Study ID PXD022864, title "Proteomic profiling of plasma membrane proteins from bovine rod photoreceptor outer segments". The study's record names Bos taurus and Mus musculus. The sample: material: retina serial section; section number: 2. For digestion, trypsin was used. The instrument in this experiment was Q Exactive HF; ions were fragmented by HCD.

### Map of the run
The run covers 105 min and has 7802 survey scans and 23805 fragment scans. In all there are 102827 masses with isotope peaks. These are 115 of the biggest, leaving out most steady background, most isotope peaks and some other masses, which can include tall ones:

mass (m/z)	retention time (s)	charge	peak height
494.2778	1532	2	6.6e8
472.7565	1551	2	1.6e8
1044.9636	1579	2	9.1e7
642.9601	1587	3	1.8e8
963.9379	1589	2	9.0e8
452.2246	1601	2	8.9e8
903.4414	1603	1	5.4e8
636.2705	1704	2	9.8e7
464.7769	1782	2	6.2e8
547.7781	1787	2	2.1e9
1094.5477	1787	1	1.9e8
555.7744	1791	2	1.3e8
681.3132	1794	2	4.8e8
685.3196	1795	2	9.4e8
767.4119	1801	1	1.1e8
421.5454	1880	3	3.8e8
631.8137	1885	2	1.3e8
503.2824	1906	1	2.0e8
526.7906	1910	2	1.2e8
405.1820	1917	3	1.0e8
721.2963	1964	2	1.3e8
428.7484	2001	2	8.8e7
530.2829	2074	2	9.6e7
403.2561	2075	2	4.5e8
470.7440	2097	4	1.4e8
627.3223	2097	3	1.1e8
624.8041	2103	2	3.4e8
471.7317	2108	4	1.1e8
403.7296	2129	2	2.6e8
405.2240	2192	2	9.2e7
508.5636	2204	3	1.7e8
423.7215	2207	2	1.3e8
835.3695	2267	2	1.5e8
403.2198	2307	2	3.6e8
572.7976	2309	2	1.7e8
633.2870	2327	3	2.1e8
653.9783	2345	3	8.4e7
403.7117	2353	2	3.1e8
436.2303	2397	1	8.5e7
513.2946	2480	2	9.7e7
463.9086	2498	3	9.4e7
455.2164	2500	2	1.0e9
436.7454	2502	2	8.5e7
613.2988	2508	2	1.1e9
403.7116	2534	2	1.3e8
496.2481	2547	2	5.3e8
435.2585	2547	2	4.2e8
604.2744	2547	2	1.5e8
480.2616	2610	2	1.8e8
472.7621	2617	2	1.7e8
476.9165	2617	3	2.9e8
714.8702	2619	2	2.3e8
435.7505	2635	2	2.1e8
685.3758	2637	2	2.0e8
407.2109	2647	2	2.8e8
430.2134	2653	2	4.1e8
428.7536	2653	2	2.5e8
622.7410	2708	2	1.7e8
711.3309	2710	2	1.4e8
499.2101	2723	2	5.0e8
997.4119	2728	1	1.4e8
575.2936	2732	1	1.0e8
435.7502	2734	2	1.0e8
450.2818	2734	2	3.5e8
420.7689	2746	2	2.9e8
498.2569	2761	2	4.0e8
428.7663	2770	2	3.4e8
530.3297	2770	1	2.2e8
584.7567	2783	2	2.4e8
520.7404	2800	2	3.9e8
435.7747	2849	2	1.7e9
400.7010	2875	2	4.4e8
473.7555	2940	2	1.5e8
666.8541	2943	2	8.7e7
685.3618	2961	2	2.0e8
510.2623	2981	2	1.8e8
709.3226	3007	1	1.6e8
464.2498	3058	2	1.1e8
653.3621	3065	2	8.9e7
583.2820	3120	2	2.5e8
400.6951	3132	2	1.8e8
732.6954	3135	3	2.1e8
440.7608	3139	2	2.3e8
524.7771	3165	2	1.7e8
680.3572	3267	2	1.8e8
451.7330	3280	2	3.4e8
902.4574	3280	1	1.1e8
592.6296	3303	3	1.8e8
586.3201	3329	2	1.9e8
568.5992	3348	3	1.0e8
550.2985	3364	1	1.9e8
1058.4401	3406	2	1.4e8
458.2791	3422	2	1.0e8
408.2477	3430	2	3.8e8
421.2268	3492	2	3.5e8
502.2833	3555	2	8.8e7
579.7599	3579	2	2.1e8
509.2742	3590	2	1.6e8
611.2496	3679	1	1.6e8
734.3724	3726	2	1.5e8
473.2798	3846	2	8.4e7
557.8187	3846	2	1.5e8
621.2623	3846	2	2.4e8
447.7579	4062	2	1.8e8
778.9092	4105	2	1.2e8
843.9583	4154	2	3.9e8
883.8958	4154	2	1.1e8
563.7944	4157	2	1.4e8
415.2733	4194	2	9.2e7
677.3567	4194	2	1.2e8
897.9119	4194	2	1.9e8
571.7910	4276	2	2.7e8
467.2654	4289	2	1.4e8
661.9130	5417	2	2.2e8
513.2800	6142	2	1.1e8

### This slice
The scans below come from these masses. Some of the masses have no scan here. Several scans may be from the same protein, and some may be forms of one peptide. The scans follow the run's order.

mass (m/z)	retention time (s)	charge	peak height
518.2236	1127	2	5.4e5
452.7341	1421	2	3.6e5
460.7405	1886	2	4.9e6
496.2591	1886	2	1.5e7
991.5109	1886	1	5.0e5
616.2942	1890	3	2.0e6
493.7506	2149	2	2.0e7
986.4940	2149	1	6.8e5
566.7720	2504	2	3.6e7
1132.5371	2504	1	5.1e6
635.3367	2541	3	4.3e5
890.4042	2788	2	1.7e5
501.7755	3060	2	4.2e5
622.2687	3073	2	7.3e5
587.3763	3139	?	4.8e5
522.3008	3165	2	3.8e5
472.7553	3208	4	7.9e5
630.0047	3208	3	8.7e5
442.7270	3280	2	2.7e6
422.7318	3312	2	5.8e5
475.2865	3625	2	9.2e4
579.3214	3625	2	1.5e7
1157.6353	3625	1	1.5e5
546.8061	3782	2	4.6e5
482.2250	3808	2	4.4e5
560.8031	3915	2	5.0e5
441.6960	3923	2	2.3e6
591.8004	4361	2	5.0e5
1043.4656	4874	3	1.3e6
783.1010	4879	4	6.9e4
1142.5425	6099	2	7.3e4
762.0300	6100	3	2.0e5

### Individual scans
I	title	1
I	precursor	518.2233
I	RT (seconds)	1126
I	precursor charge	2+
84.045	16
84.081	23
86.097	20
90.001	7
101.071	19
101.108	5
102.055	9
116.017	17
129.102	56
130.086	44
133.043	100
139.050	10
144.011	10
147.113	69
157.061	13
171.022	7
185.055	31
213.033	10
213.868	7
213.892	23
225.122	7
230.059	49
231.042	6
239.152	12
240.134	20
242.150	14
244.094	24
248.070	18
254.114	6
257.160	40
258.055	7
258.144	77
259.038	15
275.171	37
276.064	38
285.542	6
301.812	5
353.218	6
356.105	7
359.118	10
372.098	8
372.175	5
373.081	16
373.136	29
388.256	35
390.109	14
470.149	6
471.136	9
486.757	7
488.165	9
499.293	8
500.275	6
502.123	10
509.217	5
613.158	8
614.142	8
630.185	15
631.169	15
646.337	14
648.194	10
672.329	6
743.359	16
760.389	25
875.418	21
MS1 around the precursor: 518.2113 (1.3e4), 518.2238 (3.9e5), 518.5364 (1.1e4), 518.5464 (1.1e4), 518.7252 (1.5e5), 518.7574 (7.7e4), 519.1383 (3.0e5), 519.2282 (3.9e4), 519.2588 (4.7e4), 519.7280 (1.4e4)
Labelled peaks: {"147.11": "y1", "275.17": "y2", "388.26": "y3", "646.34": "y5", "760.39": "y6", "875.42": "y7", "276.06": "b2", "390.11": "b3", "648.19": "b5", "129.10": "y1-H2O", "130.09": "y1-NH3", "257.16": "y2-H2O", "258.14": "y2-NH3", "499.29": "y4-H2O", "500.28": "y4-NH3", "743.36": "y6-NH3", "372.18": "y6-NH3 2+", "258.06": "b2-H2O", "372.10": "b3-H2O", "373.08": "b3-NH3", "502.12": "b4-NH3", "630.19": "b5-H2O", "631.17": "b5-NH3", "133.04": "a1", "248.07": "a2", "509.22": "prec-H2O 2+", "242.15": "internal IQ", "244.09": "internal NE", "359.12": "internal DNE", "373.14": "internal NEE", "488.17": "internal DNEE", "84.05": "imm. E-H2O", "84.08": "imm. K-NH3", "86.10": "imm. L/I", "101.07": "imm. Q", "101.11": "imm. K", "102.06": "imm. E"}
Best match: C[+57.0215]DNEEIQK
Estimated confidence: confident
Source protein: Rod cGMP-specific 3',5'-cyclic phosphodiesterase subunit alpha (Pde6a, P27664)

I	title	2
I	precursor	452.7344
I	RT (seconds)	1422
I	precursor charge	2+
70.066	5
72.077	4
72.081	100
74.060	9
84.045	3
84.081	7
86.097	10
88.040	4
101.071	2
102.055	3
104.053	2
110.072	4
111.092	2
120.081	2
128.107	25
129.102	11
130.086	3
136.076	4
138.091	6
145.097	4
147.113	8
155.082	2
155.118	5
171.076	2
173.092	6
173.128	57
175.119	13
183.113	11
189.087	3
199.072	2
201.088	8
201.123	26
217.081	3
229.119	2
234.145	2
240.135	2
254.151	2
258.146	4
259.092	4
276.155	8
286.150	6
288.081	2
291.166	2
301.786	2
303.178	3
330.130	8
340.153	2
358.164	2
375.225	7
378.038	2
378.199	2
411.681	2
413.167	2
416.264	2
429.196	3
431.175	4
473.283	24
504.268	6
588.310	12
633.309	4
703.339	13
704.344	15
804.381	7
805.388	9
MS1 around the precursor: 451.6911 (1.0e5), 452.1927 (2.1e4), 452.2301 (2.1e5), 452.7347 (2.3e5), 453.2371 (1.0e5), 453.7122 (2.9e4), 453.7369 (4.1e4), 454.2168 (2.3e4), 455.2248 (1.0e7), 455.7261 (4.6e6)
Labelled peaks: {"147.11": "y1", "276.16": "y2", "375.23": "y3", "504.27": "y4", "633.31": "y5", "704.34": "y6", "805.39": "y7", "201.12": "b2", "129.10": "y1-H2O", "130.09": "y1-NH3", "258.15": "y2-H2O", "183.11": "b2-H2O", "254.15": "b3-H2O", "173.13": "a2", "145.10": "internal TA-CO", "155.08": "internal TA-H2O", "173.09": "internal TA", "201.09": "internal AE", "229.12": "internal EV", "259.09": "internal EE", "330.13": "internal AEE", "429.20": "internal AEEV", "431.18": "internal TAEE", "72.08": "imm. V", "74.06": "imm. T", "84.05": "imm. E-H2O", "84.08": "imm. K-NH3", "102.06": "imm. E"}
Best match: VTAEEVEK
Estimated confidence: confident
Source protein: Rod cGMP-specific 3',5'-cyclic phosphodiesterase subunit alpha (Pde6a, P27664)

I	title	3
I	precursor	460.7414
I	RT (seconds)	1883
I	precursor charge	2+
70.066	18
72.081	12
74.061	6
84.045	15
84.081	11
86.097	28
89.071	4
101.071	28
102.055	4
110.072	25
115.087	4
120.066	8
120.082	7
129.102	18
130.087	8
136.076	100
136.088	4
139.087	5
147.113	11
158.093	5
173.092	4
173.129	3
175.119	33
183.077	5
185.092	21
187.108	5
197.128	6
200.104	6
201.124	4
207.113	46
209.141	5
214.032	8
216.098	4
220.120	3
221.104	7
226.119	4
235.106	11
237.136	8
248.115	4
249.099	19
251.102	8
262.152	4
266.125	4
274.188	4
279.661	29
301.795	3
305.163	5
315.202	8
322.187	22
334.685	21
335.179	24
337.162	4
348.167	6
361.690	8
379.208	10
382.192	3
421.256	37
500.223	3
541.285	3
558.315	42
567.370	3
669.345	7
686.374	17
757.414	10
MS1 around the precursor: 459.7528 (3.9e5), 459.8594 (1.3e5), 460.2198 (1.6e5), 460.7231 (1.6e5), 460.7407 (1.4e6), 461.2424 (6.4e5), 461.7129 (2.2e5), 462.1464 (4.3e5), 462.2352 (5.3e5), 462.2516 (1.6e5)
Labelled peaks: {"175.12": "y1", "322.19": "y2", "421.26": "y3", "558.32": "y4", "279.66": "y4 2+", "686.37": "y5", "757.41": "y6", "379.21": "y6 2+", "235.11": "b2", "500.22": "b4", "158.09": "y1-NH3", "305.16": "y2-NH3", "541.29": "y4-NH3", "669.35": "y5-NH3", "335.18": "y5-NH3 2+", "207.11": "a2", "200.10": "internal AQ", "209.14": "internal HV-CO", "237.14": "internal HV", "266.13": "internal QH", "337.16": "internal AQH", "72.08": "imm. V", "84.05": "imm. Q-NH3", "101.07": "imm. Q", "110.07": "imm. H", "120.08": "imm. F", "136.08": "imm. Y"}
Best match: YAQHVFR
Estimated confidence: confident
Source protein: Recoverin (Rcvrn, P34057)

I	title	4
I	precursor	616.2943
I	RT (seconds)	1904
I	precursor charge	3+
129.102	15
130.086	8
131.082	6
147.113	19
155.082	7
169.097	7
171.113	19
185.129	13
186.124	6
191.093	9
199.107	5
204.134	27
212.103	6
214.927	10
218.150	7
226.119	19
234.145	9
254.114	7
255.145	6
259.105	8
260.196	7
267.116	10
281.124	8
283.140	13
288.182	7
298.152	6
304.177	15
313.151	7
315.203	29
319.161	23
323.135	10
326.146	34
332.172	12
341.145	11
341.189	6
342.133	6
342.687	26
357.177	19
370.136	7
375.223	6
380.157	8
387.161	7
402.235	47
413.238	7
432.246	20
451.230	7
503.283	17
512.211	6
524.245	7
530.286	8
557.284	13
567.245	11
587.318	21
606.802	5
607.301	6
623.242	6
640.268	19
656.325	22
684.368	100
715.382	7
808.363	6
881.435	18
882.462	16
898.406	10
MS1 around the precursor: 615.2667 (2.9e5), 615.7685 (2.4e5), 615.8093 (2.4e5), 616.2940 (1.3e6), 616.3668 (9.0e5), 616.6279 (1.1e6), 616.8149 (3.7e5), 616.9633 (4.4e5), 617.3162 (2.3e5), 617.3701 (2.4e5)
Labelled peaks: {"147.11": "y1", "234.15": "y2", "402.24": "y4", "587.32": "y7", "684.37": "y8", "342.69": "y8 2+", "882.46": "y10", "254.11": "b3", "341.15": "b4", "512.21": "b6", "640.27": "b7", "129.10": "y1-H2O", "130.09": "y1-NH3", "323.14": "b4-H2O", "380.16": "b5-H2O", "623.24": "b7-NH3", "155.08": "a2", "226.12": "a3", "313.15": "a4", "212.10": "internal PGG", "259.11": "internal SGN", "283.14": "internal QPG", "326.15": "internal PGGN", "387.16": "internal SGNQ", "451.23": "internal PGGAPA", "524.25": "internal PGGNPT"}
Best match: [-17.0265]-QAASGNQPGGNPTPGGAPASK
Estimated confidence: confident
Source protein: a variant or close relative of Rod cGMP-specific 3',5'-cyclic phosphodiesterase subunit alpha (Pde6a, P27664)

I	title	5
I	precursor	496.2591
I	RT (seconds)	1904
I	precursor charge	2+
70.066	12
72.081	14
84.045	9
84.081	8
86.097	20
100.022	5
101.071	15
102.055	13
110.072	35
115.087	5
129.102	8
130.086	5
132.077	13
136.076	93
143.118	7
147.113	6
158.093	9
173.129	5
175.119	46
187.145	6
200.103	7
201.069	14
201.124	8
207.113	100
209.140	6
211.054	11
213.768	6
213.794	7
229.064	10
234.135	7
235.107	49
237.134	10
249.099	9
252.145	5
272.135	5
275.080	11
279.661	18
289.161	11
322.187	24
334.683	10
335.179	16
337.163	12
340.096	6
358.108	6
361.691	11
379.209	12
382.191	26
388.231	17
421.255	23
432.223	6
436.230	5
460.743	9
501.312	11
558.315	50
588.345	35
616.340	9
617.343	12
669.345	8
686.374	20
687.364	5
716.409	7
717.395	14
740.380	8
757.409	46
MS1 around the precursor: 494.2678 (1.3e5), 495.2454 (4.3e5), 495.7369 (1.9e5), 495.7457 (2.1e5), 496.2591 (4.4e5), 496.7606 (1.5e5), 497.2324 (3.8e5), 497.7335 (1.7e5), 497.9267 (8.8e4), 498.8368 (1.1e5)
Relative to scan 3, this peptide measures about 71.04 Da heavier. The two peak together, so the shorter may have broken off the longer in the ion source. Shared peaks include scan 3's y1, y2, y3, y4, y4 2+, y5, y6 and y6 2+.
Labelled peaks: {"175.12": "y1", "322.19": "y2", "421.26": "y3", "558.32": "y4", "279.66": "y4 2+", "686.37": "y5", "757.41": "y6", "379.21": "y6 2+", "460.74": "y7 2+", "235.11": "b2", "158.09": "y1-NH3", "669.35": "y5-NH3", "335.18": "y5-NH3 2+", "740.38": "y6-NH3", "207.11": "a2", "200.10": "internal AQ", "209.14": "internal HV-CO", "237.13": "internal HV", "337.16": "internal AQH", "436.23": "internal AQHV", "72.08": "imm. V", "84.05": "imm. Q-NH3", "101.07": "imm. Q", "110.07": "imm. H", "136.08": "imm. Y"}
Best match: AYAQHVFR
Estimated confidence: confident
Source protein: Recoverin (Rcvrn, P34057)

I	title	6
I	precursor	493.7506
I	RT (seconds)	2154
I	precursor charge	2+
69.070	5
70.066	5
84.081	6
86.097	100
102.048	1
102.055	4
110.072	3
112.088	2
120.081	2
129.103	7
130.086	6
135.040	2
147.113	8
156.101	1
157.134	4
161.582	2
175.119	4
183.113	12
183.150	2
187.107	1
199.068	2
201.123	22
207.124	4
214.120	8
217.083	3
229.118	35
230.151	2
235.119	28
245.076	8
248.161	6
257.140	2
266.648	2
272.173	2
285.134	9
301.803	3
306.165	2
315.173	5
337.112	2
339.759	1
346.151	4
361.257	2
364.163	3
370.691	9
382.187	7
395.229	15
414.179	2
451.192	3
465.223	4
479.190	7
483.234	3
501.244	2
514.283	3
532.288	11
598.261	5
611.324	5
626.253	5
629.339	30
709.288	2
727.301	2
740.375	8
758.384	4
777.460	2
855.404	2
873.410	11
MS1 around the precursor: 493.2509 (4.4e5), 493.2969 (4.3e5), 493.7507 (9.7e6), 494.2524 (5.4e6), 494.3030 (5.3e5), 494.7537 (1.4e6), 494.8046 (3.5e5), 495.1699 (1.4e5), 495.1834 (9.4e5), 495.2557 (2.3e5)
Labelled peaks: {"147.11": "y1", "248.16": "y2", "395.23": "y3", "532.29": "y4", "266.65": "y4 2+", "629.34": "y5", "315.17": "y5 2+", "758.38": "y6", "873.41": "y7", "229.12": "b2", "129.10": "y1-H2O", "130.09": "y1-NH3", "230.15": "y2-H2O", "514.28": "y4-H2O", "611.32": "y5-H2O", "740.38": "y6-H2O", "370.69": "y6-H2O 2+", "855.40": "y7-H2O", "201.12": "a2", "207.12": "internal PH-CO", "217.08": "internal DE-CO", "235.12": "internal PH", "245.08": "internal DE", "257.14": "internal HF-CO", "285.13": "internal HF", "346.15": "internal EPH-H2O", "364.16": "internal EPH", "382.19": "internal PHF", "479.19": "internal DEPH", "483.23": "internal PHFT", "70.07": "imm. P", "84.08": "imm. K-NH3", "86.10": "imm. L/I", "102.06": "imm. E", "110.07": "imm. H", "120.08": "imm. F"}
Best match: IDEPHFTK
Estimated confidence: confident
Source protein: Rod cGMP-specific 3',5'-cyclic phosphodiesterase subunit alpha (Pde6a, P27664)

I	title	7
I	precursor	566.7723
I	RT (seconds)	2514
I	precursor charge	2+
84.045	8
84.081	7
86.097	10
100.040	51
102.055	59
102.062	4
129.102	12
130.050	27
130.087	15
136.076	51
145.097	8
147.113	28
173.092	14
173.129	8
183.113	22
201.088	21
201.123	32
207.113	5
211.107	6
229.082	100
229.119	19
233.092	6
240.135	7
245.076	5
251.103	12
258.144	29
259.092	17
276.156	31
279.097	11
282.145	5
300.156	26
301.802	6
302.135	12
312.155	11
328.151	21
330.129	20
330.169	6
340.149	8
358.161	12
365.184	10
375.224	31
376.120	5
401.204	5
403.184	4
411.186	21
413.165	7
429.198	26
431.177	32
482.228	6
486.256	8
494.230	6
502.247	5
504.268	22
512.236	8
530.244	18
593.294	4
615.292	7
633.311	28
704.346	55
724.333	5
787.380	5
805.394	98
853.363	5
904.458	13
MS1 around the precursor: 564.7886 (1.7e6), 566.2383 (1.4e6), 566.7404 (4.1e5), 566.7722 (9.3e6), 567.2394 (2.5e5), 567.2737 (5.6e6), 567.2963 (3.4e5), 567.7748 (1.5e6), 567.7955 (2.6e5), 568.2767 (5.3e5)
Compared with scan 2, the neutral mass is about 228.08 Da heavier. The peaks in common include scan 2's y1, y2, y3, y4, y5, y6 and y7. Moved by the same mass: that scan's b2 to 429.20 (b4 here).
Labelled peaks: {"147.11": "y1", "276.16": "y2", "375.22": "y3", "504.27": "y4", "633.31": "y5", "704.35": "y6", "805.39": "y7", "904.46": "y8", "100.04": "b1", "229.08": "b2", "328.15": "b3", "429.20": "b4", "129.10": "y1-H2O", "130.09": "y1-NH3", "258.14": "y2-H2O", "486.26": "y4-H2O", "787.38": "y7-H2O", "411.19": "b4-H2O", "482.23": "b5-H2O", "201.09": "a2", "300.16": "a3", "401.20": "a4", "145.10": "internal TA-CO", "173.09": "internal TA", "173.13": "internal VT-CO", "183.11": "internal VT-H2O", "201.12": "internal VT", "211.11": "internal EV-H2O", "229.12": "internal EV", "259.09": "internal EE", "302.14": "internal TAE", "330.13": "internal AEE", "340.15": "internal EEV-H2O", "358.16": "internal EEV", "431.18": "internal TAEE", "84.05": "imm. E-H2O", "84.08": "imm. K-NH3", "102.06": "imm. E"}
Best match: [+42.0106]-GEVTAEEVEK
Estimated confidence: confident
Source protein: Rod cGMP-specific 3',5'-cyclic phosphodiesterase subunit alpha (Pde6a, P27664)

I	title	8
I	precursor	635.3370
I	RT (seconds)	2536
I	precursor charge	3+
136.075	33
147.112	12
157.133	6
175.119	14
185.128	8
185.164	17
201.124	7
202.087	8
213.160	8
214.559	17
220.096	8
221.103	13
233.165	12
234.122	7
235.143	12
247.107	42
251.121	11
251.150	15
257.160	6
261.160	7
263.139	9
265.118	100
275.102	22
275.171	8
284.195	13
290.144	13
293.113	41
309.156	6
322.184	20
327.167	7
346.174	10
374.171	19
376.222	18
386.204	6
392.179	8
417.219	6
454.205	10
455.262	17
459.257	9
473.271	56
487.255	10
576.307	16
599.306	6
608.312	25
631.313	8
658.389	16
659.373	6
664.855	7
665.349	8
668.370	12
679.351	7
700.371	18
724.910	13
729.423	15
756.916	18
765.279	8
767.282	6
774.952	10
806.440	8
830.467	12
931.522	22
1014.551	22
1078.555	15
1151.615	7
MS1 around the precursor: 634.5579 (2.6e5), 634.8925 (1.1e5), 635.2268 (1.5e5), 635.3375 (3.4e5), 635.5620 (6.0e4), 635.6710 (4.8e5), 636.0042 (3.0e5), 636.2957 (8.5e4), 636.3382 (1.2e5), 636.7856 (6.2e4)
Labelled peaks: {"147.11": "y1", "275.17": "y2", "376.22": "y3", "473.27": "y4", "658.39": "y6", "729.42": "y7", "830.47": "y8", "931.52": "y9", "1078.56": "y10", "608.31": "y11 2+", "664.86": "y12 2+", "700.37": "y13 2+", "756.92": "y14 2+", "806.44": "y15 2+", "293.11": "b2", "392.18": "b3", "576.31": "b5", "257.16": "y2-H2O", "455.26": "y4-H2O", "1014.55": "y10-CH4SO", "1151.62": "y11-CH4SO", "599.31": "y11-H2O 2+", "668.37": "y13-CH4SO 2+", "724.91": "y14-CH4SO 2+", "275.10": "b2-H2O", "374.17": "b3-H2O", "487.26": "b4-H2O", "265.12": "a2", "157.13": "internal IA-CO", "185.13": "internal IA", "185.16": "internal VI-CO", "213.16": "internal VI", "235.14": "internal YV-CO", "251.15": "internal LH", "263.14": "internal YV", "284.20": "internal VIA", "309.16": "internal PTQ-H2O", "322.18": "internal ALH", "327.17": "internal PTQ", "136.08": "imm. Y"}
Best match: EYVIALHM[+15.9949]TTAGKPTQK
Estimated confidence: confident
Source protein: Recoverin (Rcvrn, P34057)

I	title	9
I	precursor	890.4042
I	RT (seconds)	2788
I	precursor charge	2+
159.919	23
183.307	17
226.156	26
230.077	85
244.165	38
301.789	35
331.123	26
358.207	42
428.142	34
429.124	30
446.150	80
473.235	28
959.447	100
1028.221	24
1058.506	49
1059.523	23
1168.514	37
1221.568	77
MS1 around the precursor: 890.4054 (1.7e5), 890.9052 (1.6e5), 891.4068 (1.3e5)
Labelled peaks: {"244.17": "y2", "358.21": "y3", "473.24": "y4", "959.45": "y9", "1058.51": "y10", "1221.57": "y11", "230.08": "b2", "331.12": "b3", "446.15": "b4", "226.16": "y2-H2O", "428.14": "b4-H2O", "429.12": "b4-NH3"}
Best match: DNTDIYVGDQSVDNPK
Estimated confidence: confident
Source protein: Protein crumbs homolog 1 (Crb1, Q8VHS2)

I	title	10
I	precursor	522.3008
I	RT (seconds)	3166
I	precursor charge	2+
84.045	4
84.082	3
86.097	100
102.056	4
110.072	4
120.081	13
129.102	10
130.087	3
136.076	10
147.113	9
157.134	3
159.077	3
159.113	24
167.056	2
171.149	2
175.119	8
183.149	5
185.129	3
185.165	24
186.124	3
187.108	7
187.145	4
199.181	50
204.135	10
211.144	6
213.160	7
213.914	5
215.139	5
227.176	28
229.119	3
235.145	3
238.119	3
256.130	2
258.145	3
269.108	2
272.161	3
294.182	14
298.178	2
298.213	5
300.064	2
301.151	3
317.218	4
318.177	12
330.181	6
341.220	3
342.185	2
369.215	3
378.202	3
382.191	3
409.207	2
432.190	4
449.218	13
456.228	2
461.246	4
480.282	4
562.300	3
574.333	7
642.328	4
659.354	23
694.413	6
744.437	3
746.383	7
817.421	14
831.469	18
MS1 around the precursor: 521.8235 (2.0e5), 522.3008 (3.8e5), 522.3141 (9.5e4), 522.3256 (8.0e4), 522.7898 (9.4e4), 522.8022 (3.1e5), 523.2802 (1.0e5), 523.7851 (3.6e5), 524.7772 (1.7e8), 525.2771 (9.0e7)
Labelled peaks: {"147.11": "y1", "204.14": "y2", "318.18": "y3", "449.22": "y4", "562.30": "y5", "659.35": "y6", "330.18": "y6 2+", "746.38": "y7", "817.42": "y8", "227.18": "b2", "298.21": "b3", "129.10": "y1-H2O", "130.09": "y1-NH3", "186.12": "y2-H2O", "187.11": "y2-NH3", "301.15": "y3-NH3", "432.19": "y4-NH3", "642.33": "y6-NH3", "199.18": "a2", "157.13": "internal LA-CO", "159.08": "internal AS", "183.15": "internal PI-CO", "185.13": "internal LA", "211.14": "internal PI", "238.12": "internal ASP-H2O", "256.13": "internal ASP", "272.16": "internal LAS", "298.18": "internal SPI", "342.19": "internal PIM", "369.22": "internal LASP", "456.23": "internal PIMN", "84.08": "imm. K-NH3", "86.10": "imm. L/I"}
Best match: ILASPIMNGK
Estimated confidence: confident
Source protein: Rod cGMP-specific 3',5'-cyclic phosphodiesterase subunit alpha (Pde6a, P27664)

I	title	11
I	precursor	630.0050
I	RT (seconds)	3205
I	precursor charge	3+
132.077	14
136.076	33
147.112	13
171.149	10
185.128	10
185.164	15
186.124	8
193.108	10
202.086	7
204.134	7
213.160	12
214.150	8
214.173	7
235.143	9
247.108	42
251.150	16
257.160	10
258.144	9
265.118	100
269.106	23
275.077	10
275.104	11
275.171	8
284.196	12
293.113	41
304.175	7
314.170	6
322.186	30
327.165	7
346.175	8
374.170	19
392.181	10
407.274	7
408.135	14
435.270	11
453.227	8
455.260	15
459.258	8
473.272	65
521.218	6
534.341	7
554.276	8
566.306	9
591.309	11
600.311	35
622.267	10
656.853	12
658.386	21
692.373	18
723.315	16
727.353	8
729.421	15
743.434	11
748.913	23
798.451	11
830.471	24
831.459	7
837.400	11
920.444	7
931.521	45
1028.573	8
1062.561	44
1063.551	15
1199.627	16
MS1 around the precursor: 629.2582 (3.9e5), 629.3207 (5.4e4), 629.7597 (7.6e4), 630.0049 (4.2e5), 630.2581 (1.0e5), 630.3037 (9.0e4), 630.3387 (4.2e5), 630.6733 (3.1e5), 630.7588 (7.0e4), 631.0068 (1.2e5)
Compared with scan 8, this peptide measures about 16.00 Da lighter. Shared peaks include scan 8's b3, y1, y2, y4, y6, y7, y8 and y9. Shifted by that mass, divided by the ion's charge: scan 8's y10 to 1062.56, y11 2+ to 600.31, y12 2+ to 656.85, y13 2+ to 692.37, y14 2+ to 748.91.
Labelled peaks: {"147.11": "y1", "275.17": "y2", "473.27": "y4", "658.39": "y6", "729.42": "y7", "830.47": "y8", "931.52": "y9", "1062.56": "y10", "1199.63": "y11", "600.31": "y11 2+", "656.85": "y12 2+", "692.37": "y13 2+", "748.91": "y14 2+", "798.45": "y15 2+", "293.11": "b2", "392.18": "b3", "257.16": "y2-H2O", "258.14": "y2-NH3", "455.26": "y4-H2O", "591.31": "y11-H2O 2+", "275.10": "b2-H2O", "374.17": "b3-H2O", "265.12": "a2", "185.13": "internal IA", "185.16": "internal VI-CO", "186.12": "internal GK", "213.16": "internal VI", "251.15": "internal LH", "269.11": "internal HM", "284.20": "internal VIA", "322.19": "internal ALH", "327.17": "internal PTQ", "435.27": "internal IALH", "453.23": "internal ALHM", "136.08": "imm. Y"}
Best match: EYVIALHMTTAGKPTQK
Estimated confidence: confident
Source protein: Recoverin (Rcvrn, P34057)

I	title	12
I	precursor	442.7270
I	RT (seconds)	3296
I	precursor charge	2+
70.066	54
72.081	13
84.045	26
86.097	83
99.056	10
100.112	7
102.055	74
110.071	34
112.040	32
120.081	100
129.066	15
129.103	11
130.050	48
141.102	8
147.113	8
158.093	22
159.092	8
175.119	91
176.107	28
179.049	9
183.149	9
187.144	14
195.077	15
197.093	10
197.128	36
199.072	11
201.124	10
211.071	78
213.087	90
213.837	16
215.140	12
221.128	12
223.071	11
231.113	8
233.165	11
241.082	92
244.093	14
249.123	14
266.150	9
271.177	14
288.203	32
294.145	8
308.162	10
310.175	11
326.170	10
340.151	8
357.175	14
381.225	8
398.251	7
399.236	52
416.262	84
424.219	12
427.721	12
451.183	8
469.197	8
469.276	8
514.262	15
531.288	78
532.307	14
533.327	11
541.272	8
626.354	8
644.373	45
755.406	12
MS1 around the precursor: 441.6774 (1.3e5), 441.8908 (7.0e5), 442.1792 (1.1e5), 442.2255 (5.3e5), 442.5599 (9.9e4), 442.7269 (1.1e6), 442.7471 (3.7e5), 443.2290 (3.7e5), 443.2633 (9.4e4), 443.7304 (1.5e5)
Labelled peaks: {"175.12": "y1", "288.20": "y2", "416.26": "y3", "644.37": "y5", "112.04": "b1", "241.08": "b2", "340.15": "b3", "469.20": "b4", "158.09": "y1-NH3", "271.18": "y2-NH3", "398.25": "y3-H2O", "399.24": "y3-NH3", "755.41": "y6-H2O", "223.07": "b2-H2O", "451.18": "b4-H2O", "84.05": "a1", "213.09": "a2", "357.18": "internal VEQ", "72.08": "imm. V", "86.10": "imm. L/I", "102.06": "imm. E"}
Best match: [-17.0265]-QEVEQLR
Estimated confidence: confident
Source protein: FMR1 autosomal homolog 2 (Fxr2, A0A991EKZ2)

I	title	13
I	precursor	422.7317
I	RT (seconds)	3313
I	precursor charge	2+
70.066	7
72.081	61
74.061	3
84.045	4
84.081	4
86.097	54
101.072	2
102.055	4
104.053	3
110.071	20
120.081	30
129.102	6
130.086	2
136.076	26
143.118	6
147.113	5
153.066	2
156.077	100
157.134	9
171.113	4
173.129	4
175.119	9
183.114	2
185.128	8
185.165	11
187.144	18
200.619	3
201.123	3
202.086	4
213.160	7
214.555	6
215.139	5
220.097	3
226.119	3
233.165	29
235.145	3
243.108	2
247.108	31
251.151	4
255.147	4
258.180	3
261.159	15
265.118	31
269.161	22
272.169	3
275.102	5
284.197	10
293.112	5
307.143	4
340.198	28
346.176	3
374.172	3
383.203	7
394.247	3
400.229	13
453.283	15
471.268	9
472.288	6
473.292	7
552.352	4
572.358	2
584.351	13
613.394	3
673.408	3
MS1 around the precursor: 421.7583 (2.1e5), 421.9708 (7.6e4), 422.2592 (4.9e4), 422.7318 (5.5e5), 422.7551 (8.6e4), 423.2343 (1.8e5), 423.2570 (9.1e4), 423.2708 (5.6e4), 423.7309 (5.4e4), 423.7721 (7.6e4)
Labelled peaks: {"156.08": "y1", "269.16": "y2", "340.20": "y3", "453.28": "y4", "552.35": "y5", "293.11": "b2", "251.15": "y2-H2O", "275.10": "b2-H2O", "374.17": "b3-H2O", "102.06": "a1", "265.12": "a2", "157.13": "internal IA-CO", "185.13": "internal IA", "185.17": "internal VI-CO", "213.16": "internal VI", "284.20": "internal VIA", "72.08": "imm. V", "84.05": "imm. E-H2O", "86.10": "imm. L/I", "110.07": "imm. H", "136.08": "imm. Y"}
Best match: EYVIALH
Estimated confidence: confident
Source protein: Recoverin (Rcvrn, P34057)

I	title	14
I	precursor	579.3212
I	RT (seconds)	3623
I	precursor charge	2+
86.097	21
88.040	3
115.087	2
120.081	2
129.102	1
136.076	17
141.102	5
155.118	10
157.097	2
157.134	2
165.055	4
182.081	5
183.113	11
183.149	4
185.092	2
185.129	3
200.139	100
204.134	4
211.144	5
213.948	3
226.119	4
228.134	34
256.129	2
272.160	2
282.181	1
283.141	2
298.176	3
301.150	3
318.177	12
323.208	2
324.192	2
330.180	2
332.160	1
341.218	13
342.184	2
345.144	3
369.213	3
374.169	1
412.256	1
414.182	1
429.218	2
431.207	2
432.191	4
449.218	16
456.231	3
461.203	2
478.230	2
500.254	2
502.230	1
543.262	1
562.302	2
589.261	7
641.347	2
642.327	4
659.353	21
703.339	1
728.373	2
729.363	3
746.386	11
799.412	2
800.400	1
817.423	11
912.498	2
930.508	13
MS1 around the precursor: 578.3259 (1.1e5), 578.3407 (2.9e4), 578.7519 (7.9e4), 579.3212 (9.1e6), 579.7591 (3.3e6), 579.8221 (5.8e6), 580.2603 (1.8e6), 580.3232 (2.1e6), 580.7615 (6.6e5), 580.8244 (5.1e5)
Against scan 10, the neutral mass is about 114.04 Da heavier. The peaks in common include that scan's y2, y3, y4, y5, y6, y6 2+, y7 and y8. Moved by the same mass: scan 10's b2 to 341.22 (b3 here), b3 to 412.26 (b4 here).
Labelled peaks: {"204.13": "y2", "318.18": "y3", "449.22": "y4", "562.30": "y5", "659.35": "y6", "330.18": "y6 2+", "746.39": "y7", "817.42": "y8", "930.51": "y9", "228.13": "b2", "341.22": "b3", "412.26": "b4", "129.10": "y1-H2O", "301.15": "y3-NH3", "431.21": "y4-H2O", "432.19": "y4-NH3", "642.33": "y6-NH3", "728.37": "y7-H2O", "729.36": "y7-NH3", "799.41": "y8-H2O", "800.40": "y8-NH3", "912.50": "y9-H2O", "323.21": "b3-H2O", "324.19": "b3-NH3", "200.14": "a2", "157.10": "internal SP-CO", "157.13": "internal LA-CO", "183.15": "internal PI-CO", "185.09": "internal SP", "185.13": "internal LA", "211.14": "internal PI", "256.13": "internal ASP", "272.16": "internal LAS", "298.18": "internal SPI", "342.18": "internal PIM", "369.21": "internal LASP", "429.22": "internal SPIM", "456.23": "internal PIMN", "86.10": "imm. L/I"}
Best match: NILASPIMNGK
Estimated confidence: confident
Source protein: Rod cGMP-specific 3',5'-cyclic phosphodiesterase subunit alpha (Pde6a, P27664)

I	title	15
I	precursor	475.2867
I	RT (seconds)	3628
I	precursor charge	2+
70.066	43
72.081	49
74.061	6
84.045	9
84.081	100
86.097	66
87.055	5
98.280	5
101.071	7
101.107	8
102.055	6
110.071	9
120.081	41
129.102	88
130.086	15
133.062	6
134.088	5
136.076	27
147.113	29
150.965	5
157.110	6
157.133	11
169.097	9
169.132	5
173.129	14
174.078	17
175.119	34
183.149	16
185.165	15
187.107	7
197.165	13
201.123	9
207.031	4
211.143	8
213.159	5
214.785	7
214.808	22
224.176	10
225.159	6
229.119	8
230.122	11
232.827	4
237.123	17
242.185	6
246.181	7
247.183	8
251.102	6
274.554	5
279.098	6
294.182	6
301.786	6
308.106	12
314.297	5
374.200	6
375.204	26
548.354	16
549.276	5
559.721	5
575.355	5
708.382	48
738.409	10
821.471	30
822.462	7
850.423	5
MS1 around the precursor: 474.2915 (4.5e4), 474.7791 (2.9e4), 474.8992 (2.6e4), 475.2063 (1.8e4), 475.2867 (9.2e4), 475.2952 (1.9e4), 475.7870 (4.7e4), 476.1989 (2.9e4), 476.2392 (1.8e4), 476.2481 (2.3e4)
Labelled peaks: {"175.12": "y1", "548.35": "y4", "708.38": "y5", "821.47": "y6", "242.19": "b2", "549.28": "b4", "224.18": "b2-H2O", "225.16": "b2-NH3", "101.11": "a1", "84.08": "imm. K-NH3", "86.10": "imm. L/I", "120.08": "imm. F"}
Best match: KLC[+57.0215]FLLR
Estimated confidence: confident
Source protein: Rod cGMP-specific 3',5'-cyclic phosphodiesterase subunit alpha (Pde6a, P27664)

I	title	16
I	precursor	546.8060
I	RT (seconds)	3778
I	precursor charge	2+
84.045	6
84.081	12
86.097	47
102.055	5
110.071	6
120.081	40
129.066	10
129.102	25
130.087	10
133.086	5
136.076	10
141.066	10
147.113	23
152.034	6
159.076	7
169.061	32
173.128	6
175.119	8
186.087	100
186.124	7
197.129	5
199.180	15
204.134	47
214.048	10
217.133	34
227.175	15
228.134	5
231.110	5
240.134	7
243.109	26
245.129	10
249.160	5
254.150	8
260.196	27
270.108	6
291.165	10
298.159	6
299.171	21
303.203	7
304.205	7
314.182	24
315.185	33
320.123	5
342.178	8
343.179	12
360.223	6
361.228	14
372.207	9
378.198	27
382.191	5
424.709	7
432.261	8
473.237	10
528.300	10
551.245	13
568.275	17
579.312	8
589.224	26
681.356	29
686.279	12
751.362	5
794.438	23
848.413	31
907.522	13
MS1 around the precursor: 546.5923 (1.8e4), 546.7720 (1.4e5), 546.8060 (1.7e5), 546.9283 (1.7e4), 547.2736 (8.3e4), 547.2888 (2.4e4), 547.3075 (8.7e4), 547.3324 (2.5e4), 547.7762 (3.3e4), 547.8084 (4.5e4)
Labelled peaks: {"147.11": "y1", "291.17": "y3", "378.20": "y4", "568.28": "y5", "681.36": "y6", "794.44": "y7", "907.52": "y8", "186.09": "b2", "299.17": "b3", "129.10": "y1-H2O", "130.09": "y1-NH3", "551.25": "y5-NH3", "169.06": "b2-NH3", "84.05": "imm. Q-NH3", "84.08": "imm. K-NH3", "86.10": "imm. L/I"}
Best match: GQILLW[+3.9949]SGSK
Estimated confidence: fairly confident
Source protein: Rod cGMP-specific 3',5'-cyclic phosphodiesterase subunit alpha (Pde6a, P27664)

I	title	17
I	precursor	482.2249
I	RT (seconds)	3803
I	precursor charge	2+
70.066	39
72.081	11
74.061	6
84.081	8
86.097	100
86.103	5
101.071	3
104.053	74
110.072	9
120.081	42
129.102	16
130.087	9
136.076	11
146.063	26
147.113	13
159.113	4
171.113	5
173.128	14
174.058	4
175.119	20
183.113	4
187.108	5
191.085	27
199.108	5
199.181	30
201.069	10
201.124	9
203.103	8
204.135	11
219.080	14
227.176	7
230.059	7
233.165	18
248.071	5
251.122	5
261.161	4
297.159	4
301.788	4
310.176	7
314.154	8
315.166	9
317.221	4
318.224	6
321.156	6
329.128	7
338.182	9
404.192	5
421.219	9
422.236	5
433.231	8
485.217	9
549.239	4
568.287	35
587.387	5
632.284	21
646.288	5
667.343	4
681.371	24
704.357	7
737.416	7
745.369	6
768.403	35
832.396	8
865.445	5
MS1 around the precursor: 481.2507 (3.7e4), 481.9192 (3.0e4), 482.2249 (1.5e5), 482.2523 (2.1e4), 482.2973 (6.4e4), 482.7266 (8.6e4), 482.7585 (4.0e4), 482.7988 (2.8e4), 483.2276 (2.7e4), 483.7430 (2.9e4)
Labelled peaks: {"175.12": "y1", "338.18": "y2", "485.22": "y3", "632.28": "y4", "745.37": "y5", "832.40": "y6", "219.08": "b2", "321.16": "y2-NH3", "421.22": "y3-CH4SO", "568.29": "y4-CH4SO", "681.37": "y5-CH4SO", "768.40": "y6-CH4SO", "201.07": "b2-H2O", "314.15": "b3-H2O", "191.09": "a2", "173.13": "internal SL-CO", "183.11": "internal SL-H2O", "201.12": "internal SL", "233.17": "internal LF-CO", "261.16": "internal LF", "86.10": "imm. L/I", "104.05": "imm. M", "120.08": "imm. F", "136.08": "imm. Y"}
Best match: MSLFM[+15.9949]YR
Estimated confidence: confident
Source protein: Rod cGMP-specific 3',5'-cyclic phosphodiesterase subunit alpha (Pde6a, P27664)

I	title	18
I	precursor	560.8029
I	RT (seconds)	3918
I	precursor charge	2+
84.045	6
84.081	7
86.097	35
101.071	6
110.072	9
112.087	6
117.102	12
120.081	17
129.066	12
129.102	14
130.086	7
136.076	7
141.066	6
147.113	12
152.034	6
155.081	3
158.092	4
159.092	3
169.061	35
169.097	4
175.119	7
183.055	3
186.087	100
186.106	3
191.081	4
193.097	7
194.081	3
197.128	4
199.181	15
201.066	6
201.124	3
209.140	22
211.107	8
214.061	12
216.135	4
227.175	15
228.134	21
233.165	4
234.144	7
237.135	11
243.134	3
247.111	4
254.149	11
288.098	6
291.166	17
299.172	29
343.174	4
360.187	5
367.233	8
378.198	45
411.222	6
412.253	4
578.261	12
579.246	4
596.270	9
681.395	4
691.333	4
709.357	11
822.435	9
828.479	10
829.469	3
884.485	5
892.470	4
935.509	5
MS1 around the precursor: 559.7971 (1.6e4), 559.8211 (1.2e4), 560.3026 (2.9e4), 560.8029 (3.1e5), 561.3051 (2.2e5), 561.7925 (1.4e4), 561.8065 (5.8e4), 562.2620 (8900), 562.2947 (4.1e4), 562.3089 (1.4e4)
Relative to scan 16, the neutral mass is about 27.99 Da heavier. Shared peaks include that scan's b2, b3, y1, y3 and y4. Moved by the same mass: that scan's y5 to 596.27, y6 to 709.36, y7 to 822.44, y8 to 935.51.
Labelled peaks: {"147.11": "y1", "234.14": "y2", "291.17": "y3", "378.20": "y4", "596.27": "y5", "709.36": "y6", "822.44": "y7", "935.51": "y8", "186.09": "b2", "299.17": "b3", "412.25": "b4", "129.10": "y1-H2O", "130.09": "y1-NH3", "216.14": "y2-H2O", "360.19": "y4-H2O", "578.26": "y5-H2O", "579.25": "y5-NH3", "691.33": "y6-H2O", "169.06": "b2-NH3", "158.09": "a2", "199.18": "internal IL-CO", "227.18": "internal IL", "84.05": "imm. Q-NH3", "84.08": "imm. K-NH3", "86.10": "imm. L/I", "101.07": "imm. Q", "159.09": "imm. W"}
Best match: GQILLW[+31.9898]SGSK
Estimated confidence: fairly confident
Source protein: Rod cGMP-specific 3',5'-cyclic phosphodiesterase subunit alpha (Pde6a, P27664)

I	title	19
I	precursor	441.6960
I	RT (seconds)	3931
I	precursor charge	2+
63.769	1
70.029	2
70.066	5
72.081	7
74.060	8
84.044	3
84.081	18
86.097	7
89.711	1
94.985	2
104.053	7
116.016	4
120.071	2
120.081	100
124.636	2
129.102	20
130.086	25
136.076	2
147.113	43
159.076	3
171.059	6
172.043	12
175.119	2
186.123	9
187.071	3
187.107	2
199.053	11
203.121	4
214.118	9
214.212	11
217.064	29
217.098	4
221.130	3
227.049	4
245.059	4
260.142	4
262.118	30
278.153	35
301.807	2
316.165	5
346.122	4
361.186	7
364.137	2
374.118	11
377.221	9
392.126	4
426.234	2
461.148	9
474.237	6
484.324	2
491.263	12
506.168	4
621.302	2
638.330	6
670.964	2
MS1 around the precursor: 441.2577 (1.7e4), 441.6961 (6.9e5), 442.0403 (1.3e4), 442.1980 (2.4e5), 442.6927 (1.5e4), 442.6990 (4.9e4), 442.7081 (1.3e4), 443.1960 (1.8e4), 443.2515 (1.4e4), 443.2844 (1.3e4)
Labelled peaks: {"147.11": "y1", "278.15": "y2", "377.22": "y3", "491.26": "y4", "638.33": "y5", "245.06": "b2", "392.13": "b3", "506.17": "b4", "129.10": "y1-H2O", "130.09": "y1-NH3", "260.14": "y2-H2O", "474.24": "y4-NH3", "621.30": "y5-NH3", "361.19": "y6-H2O 2+", "227.05": "b2-H2O", "374.12": "b3-H2O", "116.02": "a1", "217.06": "a2", "186.12": "internal NV-CO", "214.12": "internal NV", "262.12": "internal FN", "72.08": "imm. V", "74.06": "imm. T", "84.08": "imm. K-NH3", "104.05": "imm. M", "120.08": "imm. F"}
Best match: C[+39.9949]TFNVMK
Estimated confidence: leaning
Source protein: Rod cGMP-specific 3',5'-cyclic phosphodiesterase subunit alpha (Pde6a, P27664), if the peptide is right

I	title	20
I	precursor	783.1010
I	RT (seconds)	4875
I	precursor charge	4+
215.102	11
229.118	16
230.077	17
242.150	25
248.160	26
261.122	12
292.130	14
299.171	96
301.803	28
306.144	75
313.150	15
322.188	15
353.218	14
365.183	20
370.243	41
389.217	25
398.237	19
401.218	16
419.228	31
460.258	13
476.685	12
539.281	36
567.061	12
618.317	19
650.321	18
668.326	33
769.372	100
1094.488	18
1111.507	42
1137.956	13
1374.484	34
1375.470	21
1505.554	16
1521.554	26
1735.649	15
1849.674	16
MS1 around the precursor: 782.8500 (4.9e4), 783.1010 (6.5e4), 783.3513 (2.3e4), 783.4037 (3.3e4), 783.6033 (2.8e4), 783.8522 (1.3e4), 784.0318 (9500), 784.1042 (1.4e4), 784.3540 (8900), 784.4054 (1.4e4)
Labelled peaks: {"248.16": "y2", "539.28": "y4", "668.33": "y5", "769.37": "y6", "299.17": "b3", "398.24": "b4", "650.32": "y5-H2O", "1094.49": "y9-NH3", "370.24": "a4", "215.10": "internal VD", "230.08": "internal DN", "292.13": "internal YQ", "313.15": "internal PNT"}
Best match: IANVPNTEEDEHFC[+57.0215]DFVDNLTEYQTK isolated at M+1
Estimated confidence: fairly confident
Source protein: Rod cGMP-specific 3',5'-cyclic phosphodiesterase subunit alpha (Pde6a, P27664)

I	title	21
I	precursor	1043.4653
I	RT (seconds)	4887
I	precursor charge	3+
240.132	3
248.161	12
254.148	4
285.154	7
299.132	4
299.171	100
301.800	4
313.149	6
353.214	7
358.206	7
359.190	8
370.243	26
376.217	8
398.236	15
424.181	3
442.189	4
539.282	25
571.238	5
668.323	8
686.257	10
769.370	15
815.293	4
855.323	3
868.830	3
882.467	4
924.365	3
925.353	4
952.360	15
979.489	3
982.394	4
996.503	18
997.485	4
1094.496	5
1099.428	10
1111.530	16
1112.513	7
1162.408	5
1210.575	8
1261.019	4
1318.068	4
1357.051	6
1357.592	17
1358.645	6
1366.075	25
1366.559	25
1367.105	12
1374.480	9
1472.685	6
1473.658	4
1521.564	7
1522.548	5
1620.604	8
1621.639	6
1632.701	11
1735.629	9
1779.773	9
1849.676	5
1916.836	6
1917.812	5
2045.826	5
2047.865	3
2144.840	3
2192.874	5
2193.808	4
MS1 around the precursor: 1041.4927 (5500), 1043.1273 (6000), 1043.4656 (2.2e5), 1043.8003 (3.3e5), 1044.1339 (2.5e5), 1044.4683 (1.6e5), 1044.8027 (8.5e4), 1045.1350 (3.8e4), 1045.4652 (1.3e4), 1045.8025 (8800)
Labelled peaks: {"248.16": "y2", "376.22": "y3", "539.28": "y4", "668.32": "y5", "769.37": "y6", "882.47": "y7", "996.50": "y8", "1111.53": "y9", "1210.58": "y10", "1472.69": "y12", "1632.70": "y13", "1779.77": "y14", "1916.84": "y15", "1366.08": "y22 2+", "299.17": "b3", "398.24": "b4", "358.21": "y3-H2O", "359.19": "y3-NH3", "979.49": "y8-NH3", "1094.50": "y9-NH3", "1357.05": "y22-H2O 2+", "370.24": "a4", "285.15": "internal ANV", "313.15": "internal PNT", "442.19": "internal PNTE", "686.26": "internal PNTEED"}
Best match: IANVPNTEEDEHFC[+57.0215]DFVDNLTEYQTK
Estimated confidence: confident
Source protein: Rod cGMP-specific 3',5'-cyclic phosphodiesterase subunit alpha (Pde6a, P27664)

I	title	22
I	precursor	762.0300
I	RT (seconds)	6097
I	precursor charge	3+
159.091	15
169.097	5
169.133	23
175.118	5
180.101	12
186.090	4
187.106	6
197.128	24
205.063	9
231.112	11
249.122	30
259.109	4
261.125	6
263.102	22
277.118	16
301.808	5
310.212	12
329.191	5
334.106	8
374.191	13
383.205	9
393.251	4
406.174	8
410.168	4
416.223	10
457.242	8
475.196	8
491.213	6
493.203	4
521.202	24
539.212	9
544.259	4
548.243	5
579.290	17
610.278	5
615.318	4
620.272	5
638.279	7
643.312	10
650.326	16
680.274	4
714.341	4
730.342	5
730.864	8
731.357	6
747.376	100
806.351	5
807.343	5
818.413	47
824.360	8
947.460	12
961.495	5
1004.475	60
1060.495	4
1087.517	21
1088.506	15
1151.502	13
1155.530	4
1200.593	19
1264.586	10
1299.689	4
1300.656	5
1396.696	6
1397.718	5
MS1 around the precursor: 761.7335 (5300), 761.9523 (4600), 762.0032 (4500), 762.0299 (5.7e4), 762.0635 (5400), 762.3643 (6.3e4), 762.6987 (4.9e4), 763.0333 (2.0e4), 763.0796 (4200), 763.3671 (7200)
Labelled peaks: {"175.12": "y1", "329.19": "y3", "416.22": "y4", "579.29": "y5", "650.33": "y6", "747.38": "y7", "374.19": "y7 2+", "818.41": "y8", "947.46": "y9", "1004.48": "y10", "1151.50": "y11", "1264.59": "y12", "730.86": "y14 2+", "277.12": "b2", "539.21": "b4", "638.28": "b5", "824.36": "b6", "730.34": "y7-NH3", "1087.52": "y11-CH4SO", "1200.59": "y12-CH4SO", "259.11": "b2-H2O", "406.17": "b3-H2O", "521.20": "b4-H2O", "620.27": "b5-H2O", "806.35": "b6-H2O", "249.12": "a2", "169.10": "internal AP", "169.13": "internal PV-CO", "197.13": "internal PV", "205.06": "internal M[+15.9949]G", "261.13": "internal LM[+15.9949]", "263.10": "internal FD", "310.21": "internal PVL", "334.11": "internal M[+15.9949]GE", "383.21": "internal VWP", "410.17": "internal FFD", "643.31": "internal PVLM[+15.9949]GE", "159.09": "imm. W"}
Best match: EFFDVWPVLM[+15.9949]GEAPAYSGPR
Estimated confidence: confident
Source protein: Rod cGMP-specific 3',5'-cyclic phosphodiesterase subunit alpha (Pde6a, P27664)

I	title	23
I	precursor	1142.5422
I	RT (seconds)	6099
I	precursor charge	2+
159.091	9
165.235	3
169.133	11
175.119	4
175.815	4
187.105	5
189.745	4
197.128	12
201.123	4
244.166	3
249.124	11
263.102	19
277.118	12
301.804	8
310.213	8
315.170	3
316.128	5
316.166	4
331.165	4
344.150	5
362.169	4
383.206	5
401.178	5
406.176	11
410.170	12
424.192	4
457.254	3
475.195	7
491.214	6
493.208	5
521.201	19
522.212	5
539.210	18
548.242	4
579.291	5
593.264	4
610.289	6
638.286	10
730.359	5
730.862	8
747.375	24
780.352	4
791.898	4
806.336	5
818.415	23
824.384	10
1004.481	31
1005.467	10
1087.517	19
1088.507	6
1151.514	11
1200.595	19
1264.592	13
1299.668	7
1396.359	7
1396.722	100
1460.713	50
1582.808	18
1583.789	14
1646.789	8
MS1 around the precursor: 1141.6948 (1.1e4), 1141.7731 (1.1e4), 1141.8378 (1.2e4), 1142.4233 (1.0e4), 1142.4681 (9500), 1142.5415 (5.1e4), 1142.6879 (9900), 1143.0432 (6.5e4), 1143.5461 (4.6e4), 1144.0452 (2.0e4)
Same neutral mass as scan 22, in a different charge state and at about the same time. Recurring here: that scan's y1, y5, y7, y8, y10, y11, y12 and y14 2+.
Labelled peaks: {"175.12": "y1", "579.29": "y5", "747.38": "y7", "818.42": "y8", "1004.48": "y10", "1151.51": "y11", "1264.59": "y12", "1460.71": "y14", "730.86": "y14 2+", "1646.79": "y15", "277.12": "b2", "424.19": "b3", "539.21": "b4", "638.29": "b5", "730.36": "y7-NH3", "1087.52": "y11-CH4SO", "1200.60": "y12-CH4SO", "1299.67": "y13-CH4SO", "1396.72": "y14-CH4SO", "1582.81": "y15-CH4SO", "406.18": "b3-H2O", "521.20": "b4-H2O", "806.34": "b6-H2O", "249.12": "a2", "610.29": "a5", "169.13": "internal PV-CO", "197.13": "internal PV", "263.10": "internal FD", "310.21": "internal PVL", "362.17": "internal FDV", "383.21": "internal VWP", "410.17": "internal FFD", "159.09": "imm. W"}
Best match: EFFDVWPVLM[+15.9949]GEAPAYSGPR
Estimated confidence: confident
Source protein: Rod cGMP-specific 3',5'-cyclic phosphodiesterase subunit alpha (Pde6a, P27664)

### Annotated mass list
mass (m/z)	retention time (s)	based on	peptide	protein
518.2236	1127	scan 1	C[+57.0215]DNEEIQK	Pde6a
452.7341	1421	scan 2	VTAEEVEK	Pde6a
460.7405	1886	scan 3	YAQHVFR	Rcvrn
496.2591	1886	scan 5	AYAQHVFR	Rcvrn
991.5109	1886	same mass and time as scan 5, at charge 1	AYAQHVFR	Rcvrn
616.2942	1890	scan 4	[-17.0265]-QAASGNQPGGNPTPGGAPASK	a variant or close relative of Pde6a
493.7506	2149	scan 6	IDEPHFTK	Pde6a
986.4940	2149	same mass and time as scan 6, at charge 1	IDEPHFTK	Pde6a
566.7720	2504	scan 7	[+42.0106]-GEVTAEEVEK	Pde6a
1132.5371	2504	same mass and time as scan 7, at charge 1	[+42.0106]-GEVTAEEVEK	Pde6a
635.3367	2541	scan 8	EYVIALHM[+15.9949]TTAGKPTQK	Rcvrn
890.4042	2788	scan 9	DNTDIYVGDQSVDNPK	Crb1
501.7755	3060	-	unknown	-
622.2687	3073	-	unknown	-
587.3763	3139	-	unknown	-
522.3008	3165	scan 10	ILASPIMNGK	Pde6a
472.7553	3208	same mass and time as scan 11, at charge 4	EYVIALHMTTAGKPTQK	Rcvrn
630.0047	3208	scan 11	EYVIALHMTTAGKPTQK	Rcvrn
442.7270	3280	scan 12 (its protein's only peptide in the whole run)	[-17.0265]-QEVEQLR	Fxr2 (rests on one peptide)
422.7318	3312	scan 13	EYVIALH	Rcvrn
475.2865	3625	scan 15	KLC[+57.0215]FLLR	Pde6a
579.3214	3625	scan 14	NILASPIMNGK	Pde6a
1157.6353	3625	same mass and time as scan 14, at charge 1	NILASPIMNGK	Pde6a
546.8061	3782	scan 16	GQILLW[+3.9949]SGSK	Pde6a
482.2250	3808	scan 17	MSLFM[+15.9949]YR	Pde6a
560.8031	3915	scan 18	GQILLW[+31.9898]SGSK	Pde6a
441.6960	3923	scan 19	C[+39.9949]TFNVMK (uncertain)	Pde6a, if the peptide is right
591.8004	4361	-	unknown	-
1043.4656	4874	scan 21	IANVPNTEEDEHFC[+57.0215]DFVDNLTEYQTK	Pde6a
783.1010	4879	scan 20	IANVPNTEEDEHFC[+57.0215]DFVDNLTEYQTK isolated at M+1	Pde6a
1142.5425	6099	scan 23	EFFDVWPVLM[+15.9949]GEAPAYSGPR	Pde6a
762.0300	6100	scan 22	EFFDVWPVLM[+15.9949]GEAPAYSGPR	Pde6a

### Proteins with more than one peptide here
- Scans 1, 2, 4, 6, 7, 10, 14, 15, 16, 17, 18, 20, 21, 22 and 23: 12 peptides of Rod cGMP-specific 3',5'-cyclic phosphodiesterase subunit alpha (Pde6a, P27664) or of its close relatives. Scan 19 may belong here too.
- Scans 3, 5, 8, 11 and 13: 4 peptides of Recoverin (Rcvrn, P34057). These scans cover residues 64-71 and 85-101 of its 202 residues.